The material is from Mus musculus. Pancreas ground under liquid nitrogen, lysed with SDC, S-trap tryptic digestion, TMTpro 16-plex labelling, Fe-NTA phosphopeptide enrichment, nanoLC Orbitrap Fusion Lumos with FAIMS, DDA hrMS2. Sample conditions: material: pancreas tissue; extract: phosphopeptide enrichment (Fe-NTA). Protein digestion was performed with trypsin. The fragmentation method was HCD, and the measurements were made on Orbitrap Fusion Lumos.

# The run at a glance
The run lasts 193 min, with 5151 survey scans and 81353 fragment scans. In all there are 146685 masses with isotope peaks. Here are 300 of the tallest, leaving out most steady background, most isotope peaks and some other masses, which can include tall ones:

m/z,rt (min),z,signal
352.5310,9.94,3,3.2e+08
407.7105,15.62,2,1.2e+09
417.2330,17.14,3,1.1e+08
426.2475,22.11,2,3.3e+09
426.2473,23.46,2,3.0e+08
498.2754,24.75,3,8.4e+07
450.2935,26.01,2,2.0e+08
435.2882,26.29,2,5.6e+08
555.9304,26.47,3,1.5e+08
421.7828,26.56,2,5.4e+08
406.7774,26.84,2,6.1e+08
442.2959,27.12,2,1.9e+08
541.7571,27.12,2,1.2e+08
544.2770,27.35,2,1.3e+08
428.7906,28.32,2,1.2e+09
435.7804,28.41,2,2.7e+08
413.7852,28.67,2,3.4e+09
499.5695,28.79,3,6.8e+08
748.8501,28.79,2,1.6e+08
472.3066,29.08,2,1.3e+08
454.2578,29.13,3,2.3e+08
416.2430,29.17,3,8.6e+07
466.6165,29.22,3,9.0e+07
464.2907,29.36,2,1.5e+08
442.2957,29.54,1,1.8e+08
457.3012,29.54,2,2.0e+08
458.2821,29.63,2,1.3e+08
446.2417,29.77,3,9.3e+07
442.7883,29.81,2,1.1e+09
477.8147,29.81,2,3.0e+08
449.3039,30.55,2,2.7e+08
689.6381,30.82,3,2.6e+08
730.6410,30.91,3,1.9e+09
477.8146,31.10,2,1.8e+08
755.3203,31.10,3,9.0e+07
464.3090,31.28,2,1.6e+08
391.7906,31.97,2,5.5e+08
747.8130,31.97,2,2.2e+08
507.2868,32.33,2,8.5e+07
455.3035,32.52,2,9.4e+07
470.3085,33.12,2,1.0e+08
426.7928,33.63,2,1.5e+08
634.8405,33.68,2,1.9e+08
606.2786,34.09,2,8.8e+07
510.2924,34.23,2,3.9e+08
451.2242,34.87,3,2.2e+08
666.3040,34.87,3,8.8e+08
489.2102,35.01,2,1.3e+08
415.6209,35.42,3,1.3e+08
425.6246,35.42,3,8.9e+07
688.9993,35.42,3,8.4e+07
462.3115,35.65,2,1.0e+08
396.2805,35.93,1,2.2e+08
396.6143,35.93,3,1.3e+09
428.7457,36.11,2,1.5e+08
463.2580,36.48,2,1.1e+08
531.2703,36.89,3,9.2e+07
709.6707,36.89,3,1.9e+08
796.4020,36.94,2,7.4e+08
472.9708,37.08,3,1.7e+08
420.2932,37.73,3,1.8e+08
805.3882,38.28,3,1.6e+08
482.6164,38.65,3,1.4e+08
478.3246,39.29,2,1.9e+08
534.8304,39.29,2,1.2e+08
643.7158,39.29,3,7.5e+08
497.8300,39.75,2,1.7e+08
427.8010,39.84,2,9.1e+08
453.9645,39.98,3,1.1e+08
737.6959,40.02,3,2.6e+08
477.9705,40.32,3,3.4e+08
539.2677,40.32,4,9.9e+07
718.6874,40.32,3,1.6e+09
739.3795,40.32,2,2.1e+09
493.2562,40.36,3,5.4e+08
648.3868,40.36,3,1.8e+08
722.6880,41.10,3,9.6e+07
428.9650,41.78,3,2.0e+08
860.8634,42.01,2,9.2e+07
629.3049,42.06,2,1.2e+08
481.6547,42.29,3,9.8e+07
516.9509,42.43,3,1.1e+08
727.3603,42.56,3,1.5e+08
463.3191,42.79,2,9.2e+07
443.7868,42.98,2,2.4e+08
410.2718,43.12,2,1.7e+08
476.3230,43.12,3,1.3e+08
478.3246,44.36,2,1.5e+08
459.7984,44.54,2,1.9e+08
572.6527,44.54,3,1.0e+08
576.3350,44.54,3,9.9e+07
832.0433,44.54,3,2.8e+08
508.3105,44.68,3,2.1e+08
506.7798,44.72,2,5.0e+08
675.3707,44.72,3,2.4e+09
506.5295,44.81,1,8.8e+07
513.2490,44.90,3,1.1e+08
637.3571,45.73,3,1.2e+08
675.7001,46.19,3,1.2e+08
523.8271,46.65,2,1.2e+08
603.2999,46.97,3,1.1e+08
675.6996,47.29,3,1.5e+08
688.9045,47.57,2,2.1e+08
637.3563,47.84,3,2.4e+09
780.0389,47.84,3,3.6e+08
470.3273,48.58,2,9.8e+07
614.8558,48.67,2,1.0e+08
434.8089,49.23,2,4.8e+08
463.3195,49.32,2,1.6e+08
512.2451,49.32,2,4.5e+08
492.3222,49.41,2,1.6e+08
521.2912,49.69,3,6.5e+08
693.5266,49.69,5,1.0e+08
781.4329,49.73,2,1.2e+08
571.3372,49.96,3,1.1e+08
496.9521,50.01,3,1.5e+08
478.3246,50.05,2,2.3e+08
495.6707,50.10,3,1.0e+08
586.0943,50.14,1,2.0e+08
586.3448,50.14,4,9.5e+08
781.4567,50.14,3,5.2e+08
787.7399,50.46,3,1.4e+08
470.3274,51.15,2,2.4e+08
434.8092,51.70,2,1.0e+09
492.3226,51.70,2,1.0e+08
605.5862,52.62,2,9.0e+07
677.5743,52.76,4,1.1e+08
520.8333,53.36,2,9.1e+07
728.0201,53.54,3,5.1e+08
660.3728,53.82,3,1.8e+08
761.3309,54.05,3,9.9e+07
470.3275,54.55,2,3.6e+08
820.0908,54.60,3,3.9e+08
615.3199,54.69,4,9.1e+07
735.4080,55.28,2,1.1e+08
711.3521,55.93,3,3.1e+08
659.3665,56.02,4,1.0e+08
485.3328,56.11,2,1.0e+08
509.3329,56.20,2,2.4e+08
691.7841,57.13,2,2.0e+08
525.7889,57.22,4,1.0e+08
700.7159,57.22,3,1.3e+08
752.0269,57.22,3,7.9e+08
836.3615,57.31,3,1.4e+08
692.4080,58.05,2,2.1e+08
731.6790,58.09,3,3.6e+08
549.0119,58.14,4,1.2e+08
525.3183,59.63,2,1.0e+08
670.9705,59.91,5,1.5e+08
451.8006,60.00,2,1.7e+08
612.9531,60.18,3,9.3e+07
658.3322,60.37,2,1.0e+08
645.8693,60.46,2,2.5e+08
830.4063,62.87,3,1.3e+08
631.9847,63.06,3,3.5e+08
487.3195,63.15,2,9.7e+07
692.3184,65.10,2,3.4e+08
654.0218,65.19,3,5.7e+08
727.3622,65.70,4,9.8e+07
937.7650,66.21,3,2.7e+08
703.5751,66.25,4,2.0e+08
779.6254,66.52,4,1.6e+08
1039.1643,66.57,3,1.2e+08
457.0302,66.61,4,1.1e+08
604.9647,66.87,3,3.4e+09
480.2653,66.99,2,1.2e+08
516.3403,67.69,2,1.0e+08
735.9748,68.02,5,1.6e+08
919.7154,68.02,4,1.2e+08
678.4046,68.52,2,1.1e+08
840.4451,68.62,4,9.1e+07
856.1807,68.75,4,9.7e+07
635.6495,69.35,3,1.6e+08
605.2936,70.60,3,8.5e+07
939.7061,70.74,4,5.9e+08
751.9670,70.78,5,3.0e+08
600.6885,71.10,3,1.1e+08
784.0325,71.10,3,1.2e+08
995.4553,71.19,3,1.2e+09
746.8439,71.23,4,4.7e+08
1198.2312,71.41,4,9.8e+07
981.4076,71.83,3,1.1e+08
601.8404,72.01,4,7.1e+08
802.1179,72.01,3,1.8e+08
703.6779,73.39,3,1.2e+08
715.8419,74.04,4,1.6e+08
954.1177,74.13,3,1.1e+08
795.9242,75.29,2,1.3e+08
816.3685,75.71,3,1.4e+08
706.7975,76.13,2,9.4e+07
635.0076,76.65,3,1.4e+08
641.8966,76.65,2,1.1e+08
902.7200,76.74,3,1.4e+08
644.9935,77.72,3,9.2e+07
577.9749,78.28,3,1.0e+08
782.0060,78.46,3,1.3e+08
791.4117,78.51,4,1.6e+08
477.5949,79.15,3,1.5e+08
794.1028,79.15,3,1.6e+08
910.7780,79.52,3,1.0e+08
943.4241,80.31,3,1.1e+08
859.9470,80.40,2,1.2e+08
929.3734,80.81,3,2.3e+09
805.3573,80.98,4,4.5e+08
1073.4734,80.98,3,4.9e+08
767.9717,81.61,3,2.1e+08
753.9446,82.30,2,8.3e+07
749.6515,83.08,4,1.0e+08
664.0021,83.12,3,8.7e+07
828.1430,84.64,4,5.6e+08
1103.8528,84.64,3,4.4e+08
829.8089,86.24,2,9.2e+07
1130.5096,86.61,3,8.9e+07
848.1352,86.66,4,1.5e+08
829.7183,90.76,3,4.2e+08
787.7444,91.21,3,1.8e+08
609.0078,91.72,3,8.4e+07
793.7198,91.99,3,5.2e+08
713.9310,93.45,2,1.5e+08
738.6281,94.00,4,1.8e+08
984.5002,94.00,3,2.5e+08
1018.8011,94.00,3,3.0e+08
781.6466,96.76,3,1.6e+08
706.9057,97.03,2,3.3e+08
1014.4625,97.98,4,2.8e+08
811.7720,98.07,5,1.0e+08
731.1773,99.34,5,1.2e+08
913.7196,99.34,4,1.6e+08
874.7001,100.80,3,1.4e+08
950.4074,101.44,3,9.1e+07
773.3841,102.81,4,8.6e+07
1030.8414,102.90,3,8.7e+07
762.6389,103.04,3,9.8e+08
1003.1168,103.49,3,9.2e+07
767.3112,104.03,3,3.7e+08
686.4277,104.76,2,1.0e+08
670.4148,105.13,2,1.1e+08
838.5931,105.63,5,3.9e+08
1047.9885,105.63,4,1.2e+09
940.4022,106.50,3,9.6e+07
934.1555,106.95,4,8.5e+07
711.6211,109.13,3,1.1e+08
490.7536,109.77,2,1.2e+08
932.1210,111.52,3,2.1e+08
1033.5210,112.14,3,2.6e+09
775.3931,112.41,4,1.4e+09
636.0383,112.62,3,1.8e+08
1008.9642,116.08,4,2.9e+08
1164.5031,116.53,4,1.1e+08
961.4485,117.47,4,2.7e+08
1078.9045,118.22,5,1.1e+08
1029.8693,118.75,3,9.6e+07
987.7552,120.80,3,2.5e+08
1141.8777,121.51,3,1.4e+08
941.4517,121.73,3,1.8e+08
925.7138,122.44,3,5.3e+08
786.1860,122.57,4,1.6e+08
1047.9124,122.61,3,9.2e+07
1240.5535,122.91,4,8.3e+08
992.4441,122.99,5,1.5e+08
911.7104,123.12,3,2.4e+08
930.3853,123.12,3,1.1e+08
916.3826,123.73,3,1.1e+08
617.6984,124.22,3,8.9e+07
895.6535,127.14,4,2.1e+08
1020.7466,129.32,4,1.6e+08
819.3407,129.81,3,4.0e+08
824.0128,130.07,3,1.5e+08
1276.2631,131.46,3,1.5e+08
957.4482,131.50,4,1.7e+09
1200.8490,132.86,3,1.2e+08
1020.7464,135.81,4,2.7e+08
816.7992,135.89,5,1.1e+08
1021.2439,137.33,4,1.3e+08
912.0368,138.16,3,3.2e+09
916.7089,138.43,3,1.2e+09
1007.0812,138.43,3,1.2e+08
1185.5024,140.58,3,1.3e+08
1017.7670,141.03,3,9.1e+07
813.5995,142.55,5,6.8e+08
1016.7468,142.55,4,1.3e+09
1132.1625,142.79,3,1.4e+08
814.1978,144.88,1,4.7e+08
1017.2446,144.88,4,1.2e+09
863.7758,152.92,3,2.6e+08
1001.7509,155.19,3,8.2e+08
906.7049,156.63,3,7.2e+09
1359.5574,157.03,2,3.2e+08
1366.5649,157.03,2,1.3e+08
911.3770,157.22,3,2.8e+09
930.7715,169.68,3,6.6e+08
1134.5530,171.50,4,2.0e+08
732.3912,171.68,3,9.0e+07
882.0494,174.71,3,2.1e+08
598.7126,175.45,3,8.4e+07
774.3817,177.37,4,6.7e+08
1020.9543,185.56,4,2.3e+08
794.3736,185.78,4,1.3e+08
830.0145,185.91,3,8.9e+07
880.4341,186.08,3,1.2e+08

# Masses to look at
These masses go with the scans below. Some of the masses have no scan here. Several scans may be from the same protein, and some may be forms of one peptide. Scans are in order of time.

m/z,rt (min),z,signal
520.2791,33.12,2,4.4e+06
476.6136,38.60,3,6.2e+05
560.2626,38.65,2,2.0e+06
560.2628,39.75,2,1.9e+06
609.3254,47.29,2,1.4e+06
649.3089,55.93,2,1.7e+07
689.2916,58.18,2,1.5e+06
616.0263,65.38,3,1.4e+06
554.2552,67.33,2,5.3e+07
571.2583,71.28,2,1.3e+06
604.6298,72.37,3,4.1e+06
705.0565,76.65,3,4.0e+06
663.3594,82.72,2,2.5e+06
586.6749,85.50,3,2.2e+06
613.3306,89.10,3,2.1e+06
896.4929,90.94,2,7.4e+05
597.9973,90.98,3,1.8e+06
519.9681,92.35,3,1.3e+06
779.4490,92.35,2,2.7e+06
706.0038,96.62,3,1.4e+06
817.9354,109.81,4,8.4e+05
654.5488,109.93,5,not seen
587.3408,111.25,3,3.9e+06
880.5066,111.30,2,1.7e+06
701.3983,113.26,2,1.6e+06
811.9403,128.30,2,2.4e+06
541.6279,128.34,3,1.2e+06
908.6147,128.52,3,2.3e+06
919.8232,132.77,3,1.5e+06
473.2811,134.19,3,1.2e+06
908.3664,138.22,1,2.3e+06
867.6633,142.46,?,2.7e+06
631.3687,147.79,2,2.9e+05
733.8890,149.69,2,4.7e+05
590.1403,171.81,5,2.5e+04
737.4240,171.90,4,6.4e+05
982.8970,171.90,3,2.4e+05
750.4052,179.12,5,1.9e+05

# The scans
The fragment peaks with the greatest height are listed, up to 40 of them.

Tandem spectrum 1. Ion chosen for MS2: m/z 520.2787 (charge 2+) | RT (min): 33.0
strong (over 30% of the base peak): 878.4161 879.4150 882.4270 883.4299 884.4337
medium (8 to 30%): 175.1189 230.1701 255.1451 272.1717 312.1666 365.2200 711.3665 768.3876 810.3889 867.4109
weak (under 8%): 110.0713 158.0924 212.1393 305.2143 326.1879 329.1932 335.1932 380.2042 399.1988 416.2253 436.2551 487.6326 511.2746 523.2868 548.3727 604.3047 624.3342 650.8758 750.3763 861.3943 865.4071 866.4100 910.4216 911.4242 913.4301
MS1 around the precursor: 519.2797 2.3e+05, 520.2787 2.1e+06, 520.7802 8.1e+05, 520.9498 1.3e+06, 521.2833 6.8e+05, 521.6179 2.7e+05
Likeliest peptide: (tmtpro)-MSTSGPR
Match confidence: near certain
Source protein: Keratin, type II cytoskeletal 8 (Krt8, P11679) (or a close relative)
Ion assignments: y1-NH3 (158.0924); y1 (175.1189); y2-NH3 (255.1451); y2 (272.1717); tag ion (305.2143); y3-NH3 (312.1666); y3 (329.1932); y4-NH3 (399.1988); y4 (416.2253); b1 (436.2551); precursor-H2O^2 (511.2746); b2 (523.2868); y6 (604.3047); b3 (624.3342); b4 (711.3665); b5-H2O (750.3763); b5 (768.3876)

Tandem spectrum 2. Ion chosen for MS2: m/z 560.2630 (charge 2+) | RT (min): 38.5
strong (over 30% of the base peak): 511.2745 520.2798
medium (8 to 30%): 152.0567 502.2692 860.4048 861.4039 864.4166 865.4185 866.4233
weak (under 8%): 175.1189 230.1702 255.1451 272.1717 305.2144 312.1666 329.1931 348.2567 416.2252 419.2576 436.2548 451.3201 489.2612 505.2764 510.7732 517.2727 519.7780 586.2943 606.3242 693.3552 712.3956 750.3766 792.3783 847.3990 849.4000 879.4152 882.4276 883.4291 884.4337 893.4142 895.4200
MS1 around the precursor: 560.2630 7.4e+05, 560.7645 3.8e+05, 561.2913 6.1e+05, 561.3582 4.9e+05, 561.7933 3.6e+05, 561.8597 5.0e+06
Relative to scan 1, this peptide measures about 79.97 Da heavier. Recurring here: that scan's b1, y1, y2, y3 and y4.
Likeliest peptide: (tmtpro)-MS(ph)TSGPR
Match confidence: near certain
Source protein: Keratin, type II cytoskeletal 8 (Krt8, P11679) (or a close relative)
Ion assignments: y1 (175.1189); y2-NH3 (255.1451); y2 (272.1717); tag ion (305.2144); y3-NH3 (312.1666); y3 (329.1931); y4 (416.2252); b1 (436.2548); b2-H3PO4 (505.2764); precursor-H3PO4^2 (511.2745); y5 (517.2727); y6-H3PO4 (586.2943); b3-H3PO4 (606.3242); b4-H3PO4 (693.3552); b5-H3PO4 (750.3766)

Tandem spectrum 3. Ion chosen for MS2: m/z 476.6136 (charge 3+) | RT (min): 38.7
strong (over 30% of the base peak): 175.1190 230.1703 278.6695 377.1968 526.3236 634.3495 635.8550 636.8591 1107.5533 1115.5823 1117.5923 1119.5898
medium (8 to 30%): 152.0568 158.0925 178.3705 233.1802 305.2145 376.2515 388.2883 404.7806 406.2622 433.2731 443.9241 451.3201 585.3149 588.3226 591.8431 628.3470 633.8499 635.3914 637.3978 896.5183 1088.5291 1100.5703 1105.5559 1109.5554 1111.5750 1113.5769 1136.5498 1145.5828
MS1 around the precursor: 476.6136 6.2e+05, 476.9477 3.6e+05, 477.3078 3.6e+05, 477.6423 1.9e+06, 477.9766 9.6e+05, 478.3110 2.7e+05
Likeliest peptide: (tmtpro)-AK(tmtpro)QDMAR
Match confidence: near certain
Source protein: Keratin, type II cytoskeletal 8 (Krt8, P11679) (or a close relative)
Ion assignments: y1-NH3 (158.0925); y1 (175.1190); tag ion (305.2145); b1 (376.2515); y3 (377.1968); b2^2 (404.7806); b4^2 (526.3236); b5^2 (591.8431)

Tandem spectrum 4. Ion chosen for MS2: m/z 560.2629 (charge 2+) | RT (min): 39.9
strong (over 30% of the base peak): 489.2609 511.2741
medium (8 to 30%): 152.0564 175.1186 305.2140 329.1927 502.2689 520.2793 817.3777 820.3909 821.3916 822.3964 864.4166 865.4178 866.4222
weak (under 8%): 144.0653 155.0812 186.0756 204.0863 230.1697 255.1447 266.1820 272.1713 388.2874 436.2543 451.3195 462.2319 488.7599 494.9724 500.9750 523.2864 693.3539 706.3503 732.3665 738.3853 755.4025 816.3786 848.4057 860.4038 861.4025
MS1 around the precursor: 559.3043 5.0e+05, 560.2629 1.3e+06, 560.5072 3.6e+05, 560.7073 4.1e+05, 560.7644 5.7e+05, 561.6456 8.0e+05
Same precursor as scan 2. A modification may sit on another residue here, which would move the fragments between the two sites. Shared peaks include that scan's b1, y1, y2 and y3.
Likeliest peptide: (tmtpro)-MSTS(ph)GPR
Match confidence: toss-up
Other contenders: (tmtpro)-MST(ph)SGPR - toss-up
Too few site-determining ions to place the modification firmly.
Source protein: Keratin, type II cytoskeletal 8 (Krt8, P11679) (or a close relative)
Ion assignments, taking the likeliest candidate: y1 (175.1186); y2-NH3 (255.1447); y2 (272.1713); tag ion (305.2140); y3 (329.1927); b1 (436.2543); precursor-H3PO4^2 (511.2741); b2 (523.2864); b4-H3PO4 (693.3539)

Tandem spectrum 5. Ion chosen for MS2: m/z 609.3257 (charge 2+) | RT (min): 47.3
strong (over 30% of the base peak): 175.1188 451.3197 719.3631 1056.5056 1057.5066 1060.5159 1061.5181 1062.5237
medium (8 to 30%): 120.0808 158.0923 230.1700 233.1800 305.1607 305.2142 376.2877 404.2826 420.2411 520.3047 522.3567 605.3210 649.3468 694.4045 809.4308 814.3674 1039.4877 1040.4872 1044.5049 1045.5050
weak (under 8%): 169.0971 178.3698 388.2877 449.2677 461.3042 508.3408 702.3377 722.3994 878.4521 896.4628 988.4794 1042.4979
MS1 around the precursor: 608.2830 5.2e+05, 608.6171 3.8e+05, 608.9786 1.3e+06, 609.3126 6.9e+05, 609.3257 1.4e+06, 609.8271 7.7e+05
Likeliest peptide: (tmtpro)-VGSSSSSFR
Match confidence: near certain
Source protein: Keratin, type II cytoskeletal 8 (Krt8, P11679) (or a close relative)
Ion assignments: Imm-F (120.0808); y1-NH3 (158.0923); y1 (175.1188); y2-NH3 (305.1607); tag ion (305.2142); a1 (376.2877); b1 (404.2826); b2 (461.3042); a5 (694.4045); b5 (722.3994); b6 (809.4308); y8 (814.3674); b7-H2O (878.4521); b7 (896.4628)

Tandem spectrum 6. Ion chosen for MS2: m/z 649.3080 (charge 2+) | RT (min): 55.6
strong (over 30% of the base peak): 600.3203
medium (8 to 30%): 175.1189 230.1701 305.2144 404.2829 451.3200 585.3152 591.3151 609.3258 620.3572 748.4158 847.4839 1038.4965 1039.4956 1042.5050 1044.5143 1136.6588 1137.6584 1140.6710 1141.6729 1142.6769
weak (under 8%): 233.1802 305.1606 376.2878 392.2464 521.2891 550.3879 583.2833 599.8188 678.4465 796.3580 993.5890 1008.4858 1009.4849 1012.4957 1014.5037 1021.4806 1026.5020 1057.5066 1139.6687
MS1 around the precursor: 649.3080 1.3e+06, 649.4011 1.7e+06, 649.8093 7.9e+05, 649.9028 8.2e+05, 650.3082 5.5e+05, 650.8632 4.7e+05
Likeliest peptide: (tmtpro)-VGSS(ph)SSSFR
Match confidence: toss-up
Other contenders: (tmtpro)-VGS(ph)SSSSFR - long shot
Too few site-determining ions to place the modification firmly.
Source protein: Keratin, type II cytoskeletal 8 (Krt8, P11679) (or a close relative)
Ion assignments, taking the likeliest candidate: y1 (175.1189); y2-NH3 (305.1606); tag ion (305.2144); a1 (376.2878); b1 (404.2829); y5 (583.2833); precursor-H3PO4^2 (600.3203); y8-H3PO4 (796.3580)

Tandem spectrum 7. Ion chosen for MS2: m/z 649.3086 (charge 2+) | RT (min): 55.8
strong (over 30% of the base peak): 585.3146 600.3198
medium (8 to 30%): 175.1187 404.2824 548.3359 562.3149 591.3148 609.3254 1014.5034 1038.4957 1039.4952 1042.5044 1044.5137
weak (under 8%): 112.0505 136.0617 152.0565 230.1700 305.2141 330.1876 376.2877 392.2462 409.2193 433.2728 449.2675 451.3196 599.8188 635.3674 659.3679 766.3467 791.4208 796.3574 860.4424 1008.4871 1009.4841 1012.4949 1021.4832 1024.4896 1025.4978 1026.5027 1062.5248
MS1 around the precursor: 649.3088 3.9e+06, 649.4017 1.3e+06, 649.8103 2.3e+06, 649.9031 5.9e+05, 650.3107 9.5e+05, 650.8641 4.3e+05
Likeliest peptide: (tmtpro)-VGSSSS(ph)SFR
Match confidence: toss-up
Other contenders: (tmtpro)-VGSSS(ph)SSFR - long shot
Too few site-determining ions to place the modification firmly.
Source protein: Keratin, type II cytoskeletal 8 (Krt8, P11679) (or a close relative)
Ion assignments, taking the likeliest candidate: y1 (175.1187); tag ion (305.2141); a1 (376.2877); b1 (404.2824); y3 (409.2193); b3 (548.3359); precursor-H3PO4^2 (600.3198); b4 (635.3674); b6-H3PO4 (791.4208); y8-H3PO4 (796.3574)

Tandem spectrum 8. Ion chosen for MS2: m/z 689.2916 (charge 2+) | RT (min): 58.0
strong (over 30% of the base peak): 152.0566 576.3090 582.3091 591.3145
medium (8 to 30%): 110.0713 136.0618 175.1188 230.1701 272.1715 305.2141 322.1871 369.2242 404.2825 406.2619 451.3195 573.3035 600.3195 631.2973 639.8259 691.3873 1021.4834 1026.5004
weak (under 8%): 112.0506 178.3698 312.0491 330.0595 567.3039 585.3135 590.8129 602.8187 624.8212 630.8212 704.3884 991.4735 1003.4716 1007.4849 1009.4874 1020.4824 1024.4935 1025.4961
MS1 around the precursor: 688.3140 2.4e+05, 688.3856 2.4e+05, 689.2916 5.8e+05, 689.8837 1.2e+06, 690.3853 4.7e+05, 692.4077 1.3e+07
Likeliest peptide: (tmtpro)-VGSSS(ph)SS(ph)FR
Match confidence: long shot
Other contenders: (tmtpro)-VGS(ph)SSSS(ph)FR - long shot; (tmtpro)-VGSS(ph)SSS(ph)FR - long shot; (tmtpro)-VGSSS(ph)S(ph)SFR - long shot
Too few site-determining ions to place the modification firmly.
Source protein: Keratin, type II cytoskeletal 8 (Krt8, P11679) (or a close relative), if the peptide is right
Ion assignments, taking the likeliest candidate: y1 (175.1188); tag ion (305.2141); y2 (322.1871); b1 (404.2825); b5-H3PO4 (704.3884)

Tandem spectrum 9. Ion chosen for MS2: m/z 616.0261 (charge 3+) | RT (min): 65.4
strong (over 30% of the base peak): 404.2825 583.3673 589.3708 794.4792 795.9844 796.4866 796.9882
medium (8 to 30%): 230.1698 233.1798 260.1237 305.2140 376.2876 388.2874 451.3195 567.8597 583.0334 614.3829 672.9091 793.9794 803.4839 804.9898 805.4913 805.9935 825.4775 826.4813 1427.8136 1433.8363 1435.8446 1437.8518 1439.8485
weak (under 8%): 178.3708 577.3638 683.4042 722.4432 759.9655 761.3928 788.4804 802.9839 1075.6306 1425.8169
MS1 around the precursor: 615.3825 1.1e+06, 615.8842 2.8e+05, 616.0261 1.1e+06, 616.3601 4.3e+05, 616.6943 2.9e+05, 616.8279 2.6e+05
Likeliest peptide: (tmtpro)-VTQK(tmtpro)S(ph)YK(tmtpro)
Match confidence: likely
Other contenders: (tmtpro)-VT(ph)QK(tmtpro)SYK(tmtpro) - long shot
Too few site-determining ions to place the modification firmly.
Source protein: Keratin, type II cytoskeletal 8 (Krt8, P11679) (or a close relative)
Ion assignments, taking the likeliest candidate: tag ion (305.2140); a1 (376.2876); b1 (404.2825); y1 (451.3195); b5-H3PO4^2 (567.8597); precursor-H3PO4^3 (583.3673); y2 (614.3829); y6-H3PO4^2 (672.9091); y3-H3PO4 (683.4042)

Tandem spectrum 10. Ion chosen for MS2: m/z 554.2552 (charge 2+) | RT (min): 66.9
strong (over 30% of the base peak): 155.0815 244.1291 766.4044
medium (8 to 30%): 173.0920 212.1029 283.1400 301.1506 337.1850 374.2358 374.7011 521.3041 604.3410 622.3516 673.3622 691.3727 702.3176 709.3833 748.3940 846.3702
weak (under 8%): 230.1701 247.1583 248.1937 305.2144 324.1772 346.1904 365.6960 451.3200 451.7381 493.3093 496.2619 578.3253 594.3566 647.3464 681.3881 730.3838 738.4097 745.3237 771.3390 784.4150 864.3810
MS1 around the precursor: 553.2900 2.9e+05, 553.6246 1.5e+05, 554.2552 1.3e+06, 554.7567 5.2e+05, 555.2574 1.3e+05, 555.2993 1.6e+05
Likeliest peptide: (tmtpro)-S(ph)FTSGPGA
Match confidence: likely
Source protein: Keratin, type II cytoskeletal 8 (Krt8, P11679) (or a close relative), if the peptide is right
Ion assignments: GP internal (155.0815); GPG internal (212.1029); y3 (244.1291); y4-H2O (283.1400); y4 (301.1506); tag ion (305.2144); b2-H3PO4 (521.3041); b3-H3PO4 (622.3516); b3-H2O (702.3176); b4-H3PO4 (709.3833); b5-H3PO4 (766.4044); b5-H2O (846.3702); b5 (864.3810)

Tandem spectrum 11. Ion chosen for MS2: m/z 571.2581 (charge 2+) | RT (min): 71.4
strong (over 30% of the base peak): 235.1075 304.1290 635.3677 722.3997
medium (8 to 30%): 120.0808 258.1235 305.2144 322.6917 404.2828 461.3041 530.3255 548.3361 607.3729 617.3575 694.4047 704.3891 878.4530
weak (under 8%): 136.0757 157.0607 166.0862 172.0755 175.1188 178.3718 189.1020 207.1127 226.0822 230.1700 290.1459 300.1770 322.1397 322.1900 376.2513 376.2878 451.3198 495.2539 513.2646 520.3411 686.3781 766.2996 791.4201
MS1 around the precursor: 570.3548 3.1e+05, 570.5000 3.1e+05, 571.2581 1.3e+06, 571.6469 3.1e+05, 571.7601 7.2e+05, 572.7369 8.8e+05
Against scan 5, the neutral mass is about 76.14 Da lighter. The peaks in common include scan 5's b1, b2 and b5.
Likeliest peptide: (tmtpro)-VGSSSSS(ph)F
Match confidence: likely
Other contenders: (tmtpro)-VGSSSS(ph)SF - long shot
Too few site-determining ions to place the modification firmly.
Source protein: Keratin, type II cytoskeletal 8 (Krt8, P11679) (or a close relative)
Ion assignments, taking the likeliest candidate: Imm-F (120.0808); y1 (166.0862); y2-H3PO4 (235.1075); tag ion (305.2144); y3-H3PO4 (322.1397); a1 (376.2878); b1 (404.2828); b2 (461.3041); a3 (520.3411); b3-H2O (530.3255); b3 (548.3361); a4 (607.3729); b4-H2O (617.3575); b4 (635.3677); a5 (694.4047); b5-H2O (704.3891); b5 (722.3997); b6-H2O (791.4201); b7-H3PO4 (878.4530)

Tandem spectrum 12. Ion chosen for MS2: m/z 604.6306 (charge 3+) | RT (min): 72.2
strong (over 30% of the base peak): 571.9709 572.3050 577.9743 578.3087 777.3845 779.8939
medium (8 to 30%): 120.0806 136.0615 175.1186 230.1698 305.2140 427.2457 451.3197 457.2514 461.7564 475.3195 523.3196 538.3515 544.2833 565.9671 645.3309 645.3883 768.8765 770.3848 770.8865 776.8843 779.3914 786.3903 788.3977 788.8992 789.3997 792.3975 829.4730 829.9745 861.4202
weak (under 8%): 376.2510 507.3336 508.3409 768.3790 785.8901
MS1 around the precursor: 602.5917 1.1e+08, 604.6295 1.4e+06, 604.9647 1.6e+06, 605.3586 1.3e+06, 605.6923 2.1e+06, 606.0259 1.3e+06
Likeliest peptide: (tmtpro)-AFSSRS(ph)FTSGPGAR
Match confidence: very likely
Source protein: Keratin, type II cytoskeletal 8 (Krt8, P11679) (or a close relative)
Ion assignments: Imm-F (120.0806); y1 (175.1186); tag ion (305.2140); b1 (376.2510); b5^2 (427.2457); y5 (457.2514); b6-H3PO4^2 (461.7564); b2 (523.3196); y6 (544.2833); precursor-H3PO4^3 (571.9709); precursor-H3PO4^3 M+1 (572.3050); y7 (645.3309); y8 (792.3975); y9-H3PO4 (861.4202)

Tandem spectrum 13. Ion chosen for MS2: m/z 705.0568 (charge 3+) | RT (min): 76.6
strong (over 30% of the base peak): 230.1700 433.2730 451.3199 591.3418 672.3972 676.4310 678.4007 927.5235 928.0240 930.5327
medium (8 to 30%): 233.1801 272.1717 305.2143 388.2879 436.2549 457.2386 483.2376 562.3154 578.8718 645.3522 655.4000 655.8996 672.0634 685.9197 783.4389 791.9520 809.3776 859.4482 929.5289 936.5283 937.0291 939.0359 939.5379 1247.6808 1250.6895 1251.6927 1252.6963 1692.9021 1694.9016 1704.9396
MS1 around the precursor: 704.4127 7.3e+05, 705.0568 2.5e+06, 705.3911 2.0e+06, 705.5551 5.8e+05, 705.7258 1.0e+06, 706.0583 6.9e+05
Likeliest peptide: (tmtpro)-QET(ph)VDC(cam)LK(tmtpro)K(tmtpro)
Match confidence: near certain
Source protein: Calcium/calmodulin-dependent protein kinase type II subunit delta (Camk2d, Q6PHZ2) (or a close relative)
Ion assignments: tag ion (305.2143); b1 (433.2730); y1 (451.3199); b2 (562.3154); y4^2 (578.8718); b3-H3PO4 (645.3522); precursor-H3PO4^3 (672.3972); y6^2 (685.9197); y8-H3PO4^2 (791.9520); b5-H3PO4 (859.4482)

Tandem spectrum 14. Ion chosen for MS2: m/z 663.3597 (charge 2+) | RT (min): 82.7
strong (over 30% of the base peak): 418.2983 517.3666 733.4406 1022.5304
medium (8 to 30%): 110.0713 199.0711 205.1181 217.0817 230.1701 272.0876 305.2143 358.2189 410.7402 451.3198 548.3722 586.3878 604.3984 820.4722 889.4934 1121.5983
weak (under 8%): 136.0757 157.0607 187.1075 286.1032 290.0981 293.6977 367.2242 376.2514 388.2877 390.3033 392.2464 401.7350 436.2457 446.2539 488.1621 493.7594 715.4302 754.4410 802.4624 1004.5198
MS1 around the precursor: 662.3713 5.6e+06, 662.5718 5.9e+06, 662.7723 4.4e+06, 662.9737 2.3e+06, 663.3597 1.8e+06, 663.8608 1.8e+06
Likeliest peptide: (tmtpro)-LVSESSDVVS
Match confidence: near certain
Source protein: Keratin, type II cytoskeletal 8 (Krt8, P11679) (or a close relative)
Ion assignments: y2-H2O (187.1075); SE-H2O internal (199.0711); y2 (205.1181); SE internal (217.0817); SSD-H2O internal (272.0876); SSD internal (290.0981); tag ion (305.2143); a1 (390.3033); b1 (418.2983); b2 (517.3666); b3-H2O (586.3878); b3 (604.3984); b4-H2O (715.4302); b4 (733.4406); b5-H2O (802.4624); b5 (820.4722); b6-H2O (889.4934); b7-H2O (1004.5198); b7 (1022.5304); b8 (1121.5983)

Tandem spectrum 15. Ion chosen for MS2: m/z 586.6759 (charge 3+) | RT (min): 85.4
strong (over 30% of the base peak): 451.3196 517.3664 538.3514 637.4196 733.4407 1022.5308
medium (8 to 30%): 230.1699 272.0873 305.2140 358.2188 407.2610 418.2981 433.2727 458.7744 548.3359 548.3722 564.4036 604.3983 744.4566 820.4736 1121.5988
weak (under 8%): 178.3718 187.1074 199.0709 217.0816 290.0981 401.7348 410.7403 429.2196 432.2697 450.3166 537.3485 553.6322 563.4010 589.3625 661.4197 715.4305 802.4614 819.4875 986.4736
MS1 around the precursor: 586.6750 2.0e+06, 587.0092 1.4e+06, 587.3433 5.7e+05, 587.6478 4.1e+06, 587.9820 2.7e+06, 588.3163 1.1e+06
Against scan 14, the neutral mass is about 432.30 Da heavier. The peaks in common include scan 14's b1, b2, b3, b4, b5, b7 and b8. Moved by the same mass: that scan's y2 to 637.4196 (y3 here).
Likeliest peptide: (tmtpro)-LVSESSDVVSK(tmtpro)
Match confidence: near certain
Source protein: Keratin, type II cytoskeletal 8 (Krt8, P11679) (or a close relative)
Ion assignments: VS internal (187.1074); SE-H2O internal (199.0709); SE internal (217.0816); SSD-H2O internal (272.0873); SSD internal (290.0981); tag ion (305.2140); b1 (418.2981); y1 (451.3196); b2 (517.3664); y2 (538.3514); b3 (604.3983); y3 (637.4196); b4-H2O (715.4305); b4 (733.4407); b5-H2O (802.4614); b5 (820.4736); b7 (1022.5308); b8 (1121.5988)

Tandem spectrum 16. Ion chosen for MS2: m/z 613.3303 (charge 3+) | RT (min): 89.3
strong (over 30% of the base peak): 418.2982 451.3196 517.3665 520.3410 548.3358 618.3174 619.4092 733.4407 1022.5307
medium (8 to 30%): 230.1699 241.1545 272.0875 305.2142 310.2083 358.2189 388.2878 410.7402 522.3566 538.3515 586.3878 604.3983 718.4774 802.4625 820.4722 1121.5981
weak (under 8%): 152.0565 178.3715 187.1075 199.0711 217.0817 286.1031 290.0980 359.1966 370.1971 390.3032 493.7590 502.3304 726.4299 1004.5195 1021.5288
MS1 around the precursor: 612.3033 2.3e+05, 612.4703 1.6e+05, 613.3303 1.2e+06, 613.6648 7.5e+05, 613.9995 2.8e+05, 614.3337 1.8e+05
Relative to scan 15, this peptide measures about 79.96 Da heavier. Recurring here: that scan's b1, b2, b3, b4, b5, b7, b8 and y1. Shifted by that mass: that scan's y2 to 618.3174.
Likeliest peptide: (tmtpro)-LVSESSDVVS(ph)K(tmtpro)
Match confidence: near certain
Source protein: Keratin, type II cytoskeletal 8 (Krt8, P11679) (or a close relative)
Ion assignments: VS internal (187.1075); SE-H2O internal (199.0711); SE internal (217.0817); SSD-H2O internal (272.0875); SSD internal (290.0980); tag ion (305.2142); y3-H3PO4^2 (310.2083); y3^2 (359.1966); a1 (390.3032); b1 (418.2982); y1 (451.3196); b2 (517.3665); y2-H3PO4 (520.3410); b3-H2O (586.3878); b3 (604.3983); y2 (618.3174); y3-H3PO4 (619.4092); y4-H3PO4 (718.4774); b4 (733.4407); b5-H2O (802.4625); b5 (820.4722); b7-H2O (1004.5195); b7 (1022.5307); b8 (1121.5981)

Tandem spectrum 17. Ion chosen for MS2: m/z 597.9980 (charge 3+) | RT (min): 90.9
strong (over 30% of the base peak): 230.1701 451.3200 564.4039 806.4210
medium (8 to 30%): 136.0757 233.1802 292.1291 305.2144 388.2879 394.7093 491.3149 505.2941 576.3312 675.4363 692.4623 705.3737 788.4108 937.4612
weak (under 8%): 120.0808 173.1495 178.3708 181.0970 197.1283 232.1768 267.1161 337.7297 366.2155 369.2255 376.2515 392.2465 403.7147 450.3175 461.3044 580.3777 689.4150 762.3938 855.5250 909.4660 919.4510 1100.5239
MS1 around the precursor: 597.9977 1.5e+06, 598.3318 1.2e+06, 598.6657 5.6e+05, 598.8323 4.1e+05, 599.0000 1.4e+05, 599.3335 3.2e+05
Likeliest peptide: (tmtpro)-AEAETMYQIK(tmtpro)
Match confidence: near certain
Source protein: Keratin, type II cytoskeletal 8 (Krt8, P11679) (or a close relative)
Ion assignments: Imm-Y (136.0757); YQ internal (292.1291); tag ion (305.2144); b1 (376.2515); y1 (451.3200); b2 (505.2941); y2 (564.4039); b3 (576.3312); y3-NH3 (675.4363); y3 (692.4623); b4 (705.3737); b5-H2O (788.4108); b5 (806.4210); y4 (855.5250); a6 (909.4660); b6-H2O (919.4510); b6 (937.4612); b7 (1100.5239)

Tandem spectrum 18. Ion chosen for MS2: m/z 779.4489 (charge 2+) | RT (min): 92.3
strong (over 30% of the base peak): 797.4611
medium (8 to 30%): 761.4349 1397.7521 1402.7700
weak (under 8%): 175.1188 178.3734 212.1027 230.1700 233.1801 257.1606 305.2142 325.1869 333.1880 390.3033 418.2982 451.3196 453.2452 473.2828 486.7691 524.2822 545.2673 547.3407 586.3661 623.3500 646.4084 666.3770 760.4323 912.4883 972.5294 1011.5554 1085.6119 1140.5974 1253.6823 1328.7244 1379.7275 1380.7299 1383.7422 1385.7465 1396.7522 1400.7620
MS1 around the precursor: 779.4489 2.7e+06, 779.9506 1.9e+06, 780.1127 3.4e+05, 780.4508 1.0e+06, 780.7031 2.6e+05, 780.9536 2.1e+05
Likeliest peptide: (tmtpro)-LEVDPNIQAVR
Match confidence: near certain
Source protein: Keratin, type II cytoskeletal 8 (Krt8, P11679) (or a close relative)
Ion assignments: y1 (175.1188); PN internal (212.1027); y2-NH3 (257.1606); tag ion (305.2142); PNI internal (325.1869); a1 (390.3033); b1 (418.2982); PNIQ internal (453.2452); y4 (473.2828); PNIQA internal (524.2822); b2 (547.3407); y5 (586.3661); PNIQAV internal (623.3500); b3 (646.4084); b4 (761.4349); y7 (797.4611); y8 (912.4883); b6 (972.5294); y9 (1011.5554); b7 (1085.6119); y10 (1140.5974)

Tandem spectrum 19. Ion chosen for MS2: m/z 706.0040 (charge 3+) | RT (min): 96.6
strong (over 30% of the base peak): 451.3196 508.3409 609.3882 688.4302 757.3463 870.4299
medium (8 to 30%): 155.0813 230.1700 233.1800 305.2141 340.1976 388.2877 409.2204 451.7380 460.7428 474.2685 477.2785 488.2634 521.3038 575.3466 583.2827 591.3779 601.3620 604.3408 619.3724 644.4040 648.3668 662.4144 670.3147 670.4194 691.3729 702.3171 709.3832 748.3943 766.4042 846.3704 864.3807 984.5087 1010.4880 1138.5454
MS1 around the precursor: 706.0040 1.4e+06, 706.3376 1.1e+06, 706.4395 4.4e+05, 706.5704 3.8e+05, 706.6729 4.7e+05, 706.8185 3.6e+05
Likeliest peptide: (tmtpro)-S(ph)FTSGPGARISSSSFSR picked at isotope +1
Match confidence: very likely
Source protein: Keratin, type II cytoskeletal 8 (Krt8, P11679) (or a close relative)
Ion assignments: tag ion (305.2141); y3 (409.2204); b2-H3PO4 (521.3038); y5 (583.2827); y6 (670.3147); b3-H2O (702.3171); b4-H3PO4 (709.3832); y7 (757.3463); b5-H3PO4 (766.4042); b5-H2O (846.3704); b5 (864.3807); y8 (870.4299)

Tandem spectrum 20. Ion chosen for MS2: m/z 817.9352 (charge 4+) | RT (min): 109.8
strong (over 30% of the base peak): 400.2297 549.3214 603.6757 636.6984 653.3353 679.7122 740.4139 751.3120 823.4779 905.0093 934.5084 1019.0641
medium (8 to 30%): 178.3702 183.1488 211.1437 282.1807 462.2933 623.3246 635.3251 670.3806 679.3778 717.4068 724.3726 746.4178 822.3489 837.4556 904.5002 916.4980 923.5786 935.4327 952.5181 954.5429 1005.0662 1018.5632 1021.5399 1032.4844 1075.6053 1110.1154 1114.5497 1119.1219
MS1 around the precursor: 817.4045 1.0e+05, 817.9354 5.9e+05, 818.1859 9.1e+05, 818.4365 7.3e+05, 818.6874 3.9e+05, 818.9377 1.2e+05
Likeliest peptide: (tmtpro)-K(tmtpro)ADGPRPSLDYVELSPLAPSS(ph)PQR
Match confidence: likely
Other contenders: (tmtpro)-K(tmtpro)ADGPRPSLDYVELSPLAPS(ph)SPQR - long shot
Too few site-determining ions to place the modification firmly.
Source protein: TRIO and F-actin-binding protein (Triobp, Q99KW3)
Ion assignments, taking the likeliest candidate: PL-CO internal (183.1488); PL internal (211.1437); PLA internal (282.1807); y3 (400.2297); b3^2 (462.2933); b10^3 (549.3214); b11^3 (603.6757); b12^3 (636.6984); y6-H3PO4 (653.3353); b13^3 (679.7122); b14^3 (717.4068); y7-H3PO4 (724.3726); b15^3 (746.4178); y6 (751.3120); y7 (822.3489); b10^2 (823.4779); y8-H3PO4 (837.4556); b11^2 (905.0093); b3 (923.5786); y9-H3PO4 (934.5084); y8 (935.4327); b12^2 (954.5429); b13^2 (1019.0641); y10-H3PO4 (1021.5399); y9 (1032.4844); b14^2 (1075.6053); b15-H2O^2 (1110.1154); b15^2 (1119.1219)

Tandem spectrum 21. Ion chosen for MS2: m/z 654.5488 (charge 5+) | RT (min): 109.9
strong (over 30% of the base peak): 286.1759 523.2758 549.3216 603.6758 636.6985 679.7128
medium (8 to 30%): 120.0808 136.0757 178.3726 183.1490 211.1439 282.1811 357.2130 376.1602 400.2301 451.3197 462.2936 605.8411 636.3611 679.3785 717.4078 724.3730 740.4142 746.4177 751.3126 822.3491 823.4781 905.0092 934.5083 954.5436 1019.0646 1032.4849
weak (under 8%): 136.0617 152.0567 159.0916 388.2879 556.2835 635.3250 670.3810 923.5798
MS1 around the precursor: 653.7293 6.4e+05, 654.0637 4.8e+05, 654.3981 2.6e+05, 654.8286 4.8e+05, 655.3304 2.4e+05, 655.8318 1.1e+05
Likeliest peptide: (tmtpro)-K(tmtpro)ADGPRPSLDYVELSPLAPSS(ph)PQR
Match confidence: likely
Other contenders: (tmtpro)-K(tmtpro)ADGPRPSLDYVELSPLAPS(ph)SPQR - long shot
Too few site-determining ions to place the modification firmly.
Source protein: TRIO and F-actin-binding protein (Triobp, Q99KW3)
Ion assignments, taking the likeliest candidate: Imm-Y (136.0757); PL-CO internal (183.1490); PL internal (211.1439); PLA internal (282.1811); y6^2 (376.1602); y3 (400.2301); b3^2 (462.2936); b10^3 (549.3216); y5-H3PO4 (556.2835); b11^3 (603.6758); b12^3 (636.6985); b13^3 (679.7128); b14^3 (717.4078); y7-H3PO4 (724.3730); b15^3 (746.4177); y6 (751.3126); y7 (822.3491); b10^2 (823.4781); b11^2 (905.0092); b3 (923.5798); y9-H3PO4 (934.5083); b12^2 (954.5436); b13^2 (1019.0646); y9 (1032.4849)

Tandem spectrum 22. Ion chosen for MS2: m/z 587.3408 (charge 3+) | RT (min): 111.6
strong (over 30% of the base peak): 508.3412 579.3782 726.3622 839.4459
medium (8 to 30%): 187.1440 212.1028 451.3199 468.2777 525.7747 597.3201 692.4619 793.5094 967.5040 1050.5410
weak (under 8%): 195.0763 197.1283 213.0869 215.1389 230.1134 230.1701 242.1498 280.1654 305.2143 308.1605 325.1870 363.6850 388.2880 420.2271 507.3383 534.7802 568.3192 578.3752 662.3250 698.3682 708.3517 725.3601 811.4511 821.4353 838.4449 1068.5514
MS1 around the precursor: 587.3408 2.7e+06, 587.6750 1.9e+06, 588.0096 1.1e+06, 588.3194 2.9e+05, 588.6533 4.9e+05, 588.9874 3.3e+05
Likeliest peptide: (tmtpro)-YEELQTLAGK(tmtpro)
Match confidence: near certain
Source protein: Keratin, type II cytoskeletal 8 (Krt8, P11679) (or a close relative)
Ion assignments: TL-CO internal (187.1440); TL-H2O internal (197.1283); QT-H2O internal (212.1028); TL internal (215.1389); QT internal (230.1134); LQ internal (242.1498); tag ion (305.2143); y1 (451.3199); b1 (468.2777); y2 (508.3412); y3 (579.3782); b2 (597.3201); y4 (692.4619); a3 (698.3682); b3-H2O (708.3517); b3 (726.3622); y5 (793.5094); a4 (811.4511); b4-H2O (821.4353); b4 (839.4459); b5 (967.5040); b6-H2O (1050.5410); b6 (1068.5514)

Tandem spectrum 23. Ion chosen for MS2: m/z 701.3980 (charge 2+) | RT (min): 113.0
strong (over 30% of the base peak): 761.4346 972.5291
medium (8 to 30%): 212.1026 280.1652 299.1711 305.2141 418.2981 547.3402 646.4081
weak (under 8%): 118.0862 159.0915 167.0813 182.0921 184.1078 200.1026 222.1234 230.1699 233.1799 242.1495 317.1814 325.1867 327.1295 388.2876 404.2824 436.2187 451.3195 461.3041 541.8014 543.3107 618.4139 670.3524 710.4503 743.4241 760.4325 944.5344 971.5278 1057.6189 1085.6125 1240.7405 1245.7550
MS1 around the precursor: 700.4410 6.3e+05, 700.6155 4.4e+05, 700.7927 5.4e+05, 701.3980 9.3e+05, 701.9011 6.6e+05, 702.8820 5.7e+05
Compared with scan 18, the neutral mass is about 156.10 Da lighter. Recurring here: scan 18's b1, b2, b3, b4, b6 and b7. Moved by the same mass: that scan's y4 to 317.1814 (y3 here).
Likeliest peptide: (tmtpro)-LEVDPNIQAV
Match confidence: near certain
Source protein: Keratin, type II cytoskeletal 8 (Krt8, P11679) (or a close relative)
Ion assignments: y1 (118.0862); PN-CO internal (184.1078); QA internal (200.1026); PN internal (212.1026); IQ internal (242.1495); y3-H2O (299.1711); tag ion (305.2141); y3 (317.1814); PNI internal (325.1867); DPN internal (327.1295); b1 (418.2981); b2 (547.3402); a3 (618.4139); b3 (646.4081); b4-H2O (743.4241); b4 (761.4346); a6 (944.5344); b6 (972.5291); a7 (1057.6189); b7 (1085.6125)

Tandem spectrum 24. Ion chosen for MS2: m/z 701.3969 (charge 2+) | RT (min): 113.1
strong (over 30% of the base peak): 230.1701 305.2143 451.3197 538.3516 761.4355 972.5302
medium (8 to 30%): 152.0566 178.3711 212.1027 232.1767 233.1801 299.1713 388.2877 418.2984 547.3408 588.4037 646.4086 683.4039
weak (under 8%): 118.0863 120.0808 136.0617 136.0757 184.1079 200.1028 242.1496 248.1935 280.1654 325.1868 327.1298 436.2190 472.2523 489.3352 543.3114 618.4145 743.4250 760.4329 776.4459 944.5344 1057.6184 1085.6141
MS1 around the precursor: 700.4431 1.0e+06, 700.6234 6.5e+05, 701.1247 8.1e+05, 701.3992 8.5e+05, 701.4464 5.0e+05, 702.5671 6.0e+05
The same precursor as scan 23 and at about the same time. Shared peaks include that scan's b1, b2, b3, b4, b6, b7 and y1.
Likeliest peptide: (tmtpro)-LEVDPNIQAV
Match confidence: near certain
Source protein: Keratin, type II cytoskeletal 8 (Krt8, P11679) (or a close relative)
Ion assignments: y1 (118.0863); y3-H2O (299.1713); tag ion (305.2143); PNI internal (325.1868); DPN internal (327.1298); b1 (418.2984); b2 (547.3408); a3 (618.4145); b3 (646.4086); b4-H2O (743.4250); b4 (761.4355); a6 (944.5344); b6 (972.5302); a7 (1057.6184); b7 (1085.6141)

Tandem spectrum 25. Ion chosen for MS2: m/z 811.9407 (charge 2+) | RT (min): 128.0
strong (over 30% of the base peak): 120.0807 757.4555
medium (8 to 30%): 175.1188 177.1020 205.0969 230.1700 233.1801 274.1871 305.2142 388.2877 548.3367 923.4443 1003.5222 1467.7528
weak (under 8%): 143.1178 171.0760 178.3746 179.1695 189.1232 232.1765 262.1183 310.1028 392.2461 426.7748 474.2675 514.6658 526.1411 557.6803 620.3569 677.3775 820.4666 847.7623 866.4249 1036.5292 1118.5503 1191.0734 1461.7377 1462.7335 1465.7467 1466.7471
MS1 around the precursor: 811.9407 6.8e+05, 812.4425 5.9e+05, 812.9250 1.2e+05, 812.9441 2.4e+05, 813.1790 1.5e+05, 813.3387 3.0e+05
Likeliest peptide: (tmtpro)-SLDMDGIIAEVR
Match confidence: near certain
Source protein: Keratin, type II cytoskeletal 8 (Krt8, P11679) (or a close relative)
Ion assignments: y1 (175.1188); y2 (274.1871); tag ion (305.2142); b1 (392.2461); y4 (474.2675); b3 (620.3569); y7 (757.4555); b5 (866.4249); b6 (923.4443); y9 (1003.5222); b7 (1036.5292); y10 (1118.5503)

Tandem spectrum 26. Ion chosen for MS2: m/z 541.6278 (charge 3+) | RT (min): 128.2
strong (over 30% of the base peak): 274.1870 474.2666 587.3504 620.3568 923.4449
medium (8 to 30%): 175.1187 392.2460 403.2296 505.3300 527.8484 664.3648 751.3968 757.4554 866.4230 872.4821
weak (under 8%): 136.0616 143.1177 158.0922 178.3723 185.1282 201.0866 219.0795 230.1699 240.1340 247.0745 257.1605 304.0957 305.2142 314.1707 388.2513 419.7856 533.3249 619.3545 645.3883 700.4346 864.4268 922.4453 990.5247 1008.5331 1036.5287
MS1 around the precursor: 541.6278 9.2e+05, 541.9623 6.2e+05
The same neutral mass as scan 25, in a different charge state and at about the same time. Recurring here: that scan's b3, b5, b6, b7, y1, y2, y4 and y7.
Likeliest peptide: (tmtpro)-SLDMDGIIAEVR
Match confidence: near certain
Source protein: Keratin, type II cytoskeletal 8 (Krt8, P11679) (or a close relative)
Ion assignments: y1-NH3 (158.0922); y1 (175.1187); IA internal (185.1282); AE internal (201.0866); DM-CO internal (219.0795); DM internal (247.0745); y2-NH3 (257.1605); y2 (274.1870); MDG internal (304.0957); tag ion (305.2142); IAE internal (314.1707); b1 (392.2460); y3 (403.2296); y4 (474.2666); b2 (505.3300); y5 (587.3504); b3 (620.3568); y6 (700.4346); b4 (751.3968); y7 (757.4554); b5 (866.4230); y8 (872.4821); b6 (923.4449); a7 (1008.5331); b7 (1036.5287)

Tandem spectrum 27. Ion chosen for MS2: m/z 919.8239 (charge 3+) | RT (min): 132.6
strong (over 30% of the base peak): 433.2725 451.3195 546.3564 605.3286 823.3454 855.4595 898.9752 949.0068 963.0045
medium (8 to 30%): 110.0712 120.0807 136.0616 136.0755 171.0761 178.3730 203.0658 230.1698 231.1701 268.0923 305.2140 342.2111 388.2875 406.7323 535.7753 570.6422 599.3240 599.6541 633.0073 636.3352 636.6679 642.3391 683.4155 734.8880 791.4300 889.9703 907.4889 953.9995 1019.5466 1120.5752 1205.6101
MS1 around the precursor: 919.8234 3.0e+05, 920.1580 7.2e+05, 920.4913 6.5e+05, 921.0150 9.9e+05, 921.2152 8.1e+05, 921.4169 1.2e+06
Likeliest peptide: (tmtpro)-QIHEEEIRELQSQISDTSVVL
Match confidence: near certain
Source protein: Keratin, type II cytoskeletal 8 (Krt8, P11679) (or a close relative)
Ion assignments: Imm-H (110.0712); SD internal (203.0658); y2 (231.1701); tag ion (305.2140); b3^2 (342.2111); b4^2 (406.7323); b1 (433.2725); b6^2 (535.7753); b2 (546.3564); b3 (683.4155); b9^2 (734.8880); b10^2 (791.4300); b11^2 (855.4595); b12-H2O^2 (889.9703); b12^2 (898.9752); b13-H2O^2 (953.9995); b13^2 (963.0045); b14^2 (1019.5466); b16^2 (1120.5752); b18-H2O^2 (1205.6101)

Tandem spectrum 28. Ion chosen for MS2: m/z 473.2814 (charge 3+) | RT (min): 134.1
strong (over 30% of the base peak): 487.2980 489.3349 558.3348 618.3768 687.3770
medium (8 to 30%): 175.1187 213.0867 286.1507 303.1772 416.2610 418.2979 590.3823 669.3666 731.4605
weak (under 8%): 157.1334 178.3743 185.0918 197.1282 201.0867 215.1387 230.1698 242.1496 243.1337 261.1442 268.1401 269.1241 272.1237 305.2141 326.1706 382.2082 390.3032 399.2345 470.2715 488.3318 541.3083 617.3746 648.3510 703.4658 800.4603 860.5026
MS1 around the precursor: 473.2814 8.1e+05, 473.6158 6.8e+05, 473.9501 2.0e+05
Likeliest peptide: (tmtpro)-LAELEAALQR
Match confidence: near certain
Source protein: Keratin, type II cytoskeletal 8 (Krt8, P11679) (or a close relative)
Ion assignments: y1 (175.1187); AE internal (201.0867); EL-CO internal (215.1387); LQ internal (242.1496); EL internal (243.1337); EAA internal (272.1237); y2-NH3 (286.1507); y2 (303.1772); tag ion (305.2141); a1 (390.3032); y3-NH3 (399.2345); y3 (416.2610); b1 (418.2979); y4-NH3 (470.2715); y4 (487.2980); b2 (489.3349); y5-NH3 (541.3083); y5 (558.3348); a3 (590.3823); b3 (618.3768); y6-H2O (669.3666); y6 (687.3770); a4 (703.4658); b4 (731.4605); y7 (800.4603); b5 (860.5026)

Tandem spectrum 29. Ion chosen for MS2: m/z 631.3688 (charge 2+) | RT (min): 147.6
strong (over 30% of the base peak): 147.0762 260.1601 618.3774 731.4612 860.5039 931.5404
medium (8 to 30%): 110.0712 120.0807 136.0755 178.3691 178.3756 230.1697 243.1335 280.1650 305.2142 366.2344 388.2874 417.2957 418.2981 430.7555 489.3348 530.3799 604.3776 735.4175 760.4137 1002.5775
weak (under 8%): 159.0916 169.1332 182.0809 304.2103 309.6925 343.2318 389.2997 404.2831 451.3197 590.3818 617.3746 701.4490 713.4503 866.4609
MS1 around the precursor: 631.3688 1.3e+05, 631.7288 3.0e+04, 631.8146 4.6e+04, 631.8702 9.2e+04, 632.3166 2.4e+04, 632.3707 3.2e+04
Relative to scan 28, the neutral mass is about 156.10 Da lighter. The peaks in common include scan 28's b1, b2, b3, b4 and b5. Shifted by that mass: scan 28's y2 to 147.0762 (y1 here), y3 to 260.1601 (y2 here).
Likeliest peptide: (tmtpro)-LAELEAALQ
Match confidence: near certain
Source protein: Keratin, type II cytoskeletal 8 (Krt8, P11679) (or a close relative)
Ion assignments: y1 (147.0762); y2-NH3 (243.1335); y2 (260.1601); tag ion (305.2142); b1 (418.2981); b2 (489.3348); a3 (590.3818); b3 (618.3774); b4-H2O (713.4503); b4 (731.4612); b5 (860.5039); b6 (931.5404); b7 (1002.5775)

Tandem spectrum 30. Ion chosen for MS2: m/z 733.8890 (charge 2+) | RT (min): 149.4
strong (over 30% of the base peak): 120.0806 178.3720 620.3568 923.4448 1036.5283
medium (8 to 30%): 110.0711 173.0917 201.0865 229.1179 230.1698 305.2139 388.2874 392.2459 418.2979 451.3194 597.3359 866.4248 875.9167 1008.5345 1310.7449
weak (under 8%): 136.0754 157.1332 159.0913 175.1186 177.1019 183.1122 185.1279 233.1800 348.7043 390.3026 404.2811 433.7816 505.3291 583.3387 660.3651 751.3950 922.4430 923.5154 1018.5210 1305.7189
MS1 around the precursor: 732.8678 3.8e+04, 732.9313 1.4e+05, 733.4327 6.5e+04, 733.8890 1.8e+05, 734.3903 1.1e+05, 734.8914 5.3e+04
Compared with scan 26, this peptide measures about 156.10 Da lighter. Recurring here: that scan's b1, b2, b3, b4, b5, b6 and b7.
Likeliest peptide: (tmtpro)-SLDMDGIIAEV
Match confidence: near certain
Source protein: Keratin, type II cytoskeletal 8 (Krt8, P11679) (or a close relative)
Ion assignments: IA-CO internal (157.1332); AE-CO internal (173.0917); IA internal (185.1279); AE internal (201.0865); y2-H2O (229.1179); tag ion (305.2139); b1 (392.2459); b2 (505.3291); y6-H2O (583.3387); b3 (620.3568); b4 (751.3950); b5 (866.4248); b6 (923.4448); a7 (1008.5345); b7-H2O (1018.5210); b7 (1036.5283)

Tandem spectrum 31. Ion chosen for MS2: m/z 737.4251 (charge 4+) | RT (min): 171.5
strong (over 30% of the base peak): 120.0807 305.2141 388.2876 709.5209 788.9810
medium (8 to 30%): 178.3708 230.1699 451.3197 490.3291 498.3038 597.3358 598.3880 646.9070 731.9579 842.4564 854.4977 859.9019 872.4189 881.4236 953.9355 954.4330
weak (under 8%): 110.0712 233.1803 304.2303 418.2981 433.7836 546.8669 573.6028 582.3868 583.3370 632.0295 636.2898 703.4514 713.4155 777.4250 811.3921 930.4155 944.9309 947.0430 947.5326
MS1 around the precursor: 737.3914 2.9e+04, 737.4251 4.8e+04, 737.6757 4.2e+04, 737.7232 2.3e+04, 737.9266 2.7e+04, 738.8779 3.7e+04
Likeliest peptide: (tmtpro)-LK(tmtpro)LEAELGNMQGLVEDFK(tmtpro)
Match confidence: near certain
Source protein: Keratin, type II cytoskeletal 8 (Krt8, P11679) (or a close relative)
Ion assignments: Imm-F (120.0807); tag ion (305.2141); b1 (418.2981); y1 (451.3197); b4^2 (546.8669); b5^2 (582.3868); y2 (598.3880); b6^2 (646.9070); b7^2 (703.4514); y3 (713.4155); b8^2 (731.9579); b9^2 (788.9810); y4 (842.4564); b10^2 (854.4977); b12^2 (947.0430)

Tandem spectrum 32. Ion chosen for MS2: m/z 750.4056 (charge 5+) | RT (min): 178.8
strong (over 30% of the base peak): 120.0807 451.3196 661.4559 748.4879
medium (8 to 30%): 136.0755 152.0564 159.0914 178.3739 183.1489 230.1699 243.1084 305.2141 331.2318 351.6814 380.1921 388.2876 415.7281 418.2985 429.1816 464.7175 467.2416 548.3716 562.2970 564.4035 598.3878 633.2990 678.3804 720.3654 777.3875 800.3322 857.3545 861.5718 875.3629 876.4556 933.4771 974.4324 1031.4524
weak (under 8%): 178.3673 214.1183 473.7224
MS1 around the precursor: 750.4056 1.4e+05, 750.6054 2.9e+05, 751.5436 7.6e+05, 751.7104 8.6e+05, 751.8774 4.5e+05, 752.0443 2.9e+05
Likeliest peptide: (tmtpro)-GS(ph)MGTGVGLGGFGGAGVGGITAVTVNQSLLSPLK(tmtpro)
Match confidence: very likely
Source protein: Keratin, type II cytoskeletal 8 (Krt8, P11679) (or a close relative)
Ion assignments: Imm-F (120.0807); VN internal (214.1183); NQ internal (243.1084); tag ion (305.2141); y3^2 (331.2318); y1 (451.3196); b3-H3PO4 (562.2970); y2 (564.4035); y3 (661.4559); b5-H3PO4 (720.3654); y4 (748.4879); b6-H3PO4 (777.3875); b5-H2O (800.3322); b6-H2O (857.3545); y5 (861.5718); b6 (875.3629); b7-H3PO4 (876.4556); b8-H3PO4 (933.4771); b7 (974.4324); b8 (1031.4524)

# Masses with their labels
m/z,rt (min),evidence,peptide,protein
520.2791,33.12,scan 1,(tmtpro)-MSTSGPR,Krt8 (or a close relative)
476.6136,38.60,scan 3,(tmtpro)-AK(tmtpro)QDMAR,Krt8 (or a close relative)
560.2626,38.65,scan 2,(tmtpro)-MS(ph)TSGPR,Krt8 (or a close relative)
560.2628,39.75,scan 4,(tmtpro)-MSTS(ph)GPR (site uncertain),Krt8 (or a close relative)
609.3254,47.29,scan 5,(tmtpro)-VGSSSSSFR,Krt8 (or a close relative)
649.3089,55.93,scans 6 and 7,(tmtpro)-VGSSSS(ph)SFR (site uncertain),Krt8 (or a close relative)
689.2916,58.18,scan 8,(tmtpro)-VGSSS(ph)SS(ph)FR (only a guess),"Krt8 (or a close relative), if the peptide is right"
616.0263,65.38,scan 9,(tmtpro)-VTQK(tmtpro)S(ph)YK(tmtpro) (site uncertain),Krt8 (or a close relative)
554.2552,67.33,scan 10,(tmtpro)-S(ph)FTSGPGA (uncertain),"Krt8 (or a close relative), if the peptide is right"
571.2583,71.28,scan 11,(tmtpro)-VGSSSSS(ph)F (site uncertain),Krt8 (or a close relative)
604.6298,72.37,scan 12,(tmtpro)-AFSSRS(ph)FTSGPGAR,Krt8 (or a close relative)
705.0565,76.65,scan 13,(tmtpro)-QET(ph)VDC(cam)LK(tmtpro)K(tmtpro),Camk2d (or a close relative)
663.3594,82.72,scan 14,(tmtpro)-LVSESSDVVS,Krt8 (or a close relative)
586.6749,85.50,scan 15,(tmtpro)-LVSESSDVVSK(tmtpro),Krt8 (or a close relative)
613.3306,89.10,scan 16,(tmtpro)-LVSESSDVVS(ph)K(tmtpro),Krt8 (or a close relative)
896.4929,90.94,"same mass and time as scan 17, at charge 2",(tmtpro)-AEAETMYQIK(tmtpro),Krt8 (or a close relative)
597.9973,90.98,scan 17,(tmtpro)-AEAETMYQIK(tmtpro),Krt8 (or a close relative)
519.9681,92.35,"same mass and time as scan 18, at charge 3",(tmtpro)-LEVDPNIQAVR,Krt8 (or a close relative)
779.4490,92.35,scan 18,(tmtpro)-LEVDPNIQAVR,Krt8 (or a close relative)
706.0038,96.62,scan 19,(tmtpro)-S(ph)FTSGPGARISSSSFSR picked at isotope +1,Krt8 (or a close relative)
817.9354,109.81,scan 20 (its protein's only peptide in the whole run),(tmtpro)-K(tmtpro)ADGPRPSLDYVELSPLAPSS(ph)PQR (site uncertain),Triobp (rests on one peptide)
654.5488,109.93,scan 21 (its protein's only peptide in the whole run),(tmtpro)-K(tmtpro)ADGPRPSLDYVELSPLAPSS(ph)PQR (site uncertain),Triobp (rests on one peptide)
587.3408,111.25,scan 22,(tmtpro)-YEELQTLAGK(tmtpro),Krt8 (or a close relative)
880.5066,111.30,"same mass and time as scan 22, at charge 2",(tmtpro)-YEELQTLAGK(tmtpro),Krt8 (or a close relative)
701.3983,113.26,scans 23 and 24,(tmtpro)-LEVDPNIQAV,Krt8 (or a close relative)
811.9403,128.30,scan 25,(tmtpro)-SLDMDGIIAEVR,Krt8 (or a close relative)
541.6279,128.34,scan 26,(tmtpro)-SLDMDGIIAEVR,Krt8 (or a close relative)
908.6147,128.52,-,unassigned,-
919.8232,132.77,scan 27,(tmtpro)-QIHEEEIRELQSQISDTSVVL,Krt8 (or a close relative)
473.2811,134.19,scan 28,(tmtpro)-LAELEAALQR,Krt8 (or a close relative)
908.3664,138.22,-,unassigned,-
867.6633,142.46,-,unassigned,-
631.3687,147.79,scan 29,(tmtpro)-LAELEAALQ,Krt8 (or a close relative)
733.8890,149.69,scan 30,(tmtpro)-SLDMDGIIAEV,Krt8 (or a close relative)
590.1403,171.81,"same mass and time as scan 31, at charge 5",(tmtpro)-LK(tmtpro)LEAELGNMQGLVEDFK(tmtpro),Krt8 (or a close relative)
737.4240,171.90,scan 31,(tmtpro)-LK(tmtpro)LEAELGNMQGLVEDFK(tmtpro),Krt8 (or a close relative)
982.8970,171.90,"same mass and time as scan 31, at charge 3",(tmtpro)-LK(tmtpro)LEAELGNMQGLVEDFK(tmtpro),Krt8 (or a close relative)
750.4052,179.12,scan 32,(tmtpro)-GS(ph)MGTGVGLGGFGGAGVGGITAVTVNQSLLSPLK(tmtpro),Krt8 (or a close relative)

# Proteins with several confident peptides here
- Scans 1, 2, 3, 4, 5, 6, 7, 9, 11, 12, 14, 15, 16, 17, 18, 19, 22, 23, 24, 25, 26, 27, 28, 29, 30, 31 and 32: 20 peptides of Keratin, type II cytoskeletal 8 (Krt8, P11679). These scans cover residues 5-94, 165-182, 232-252, 259-270, 282-301, 359-375 and 480-490 of its 490 residues. 1 of the peptides could also come from a close relative. Scans 8 and 10 may belong here too.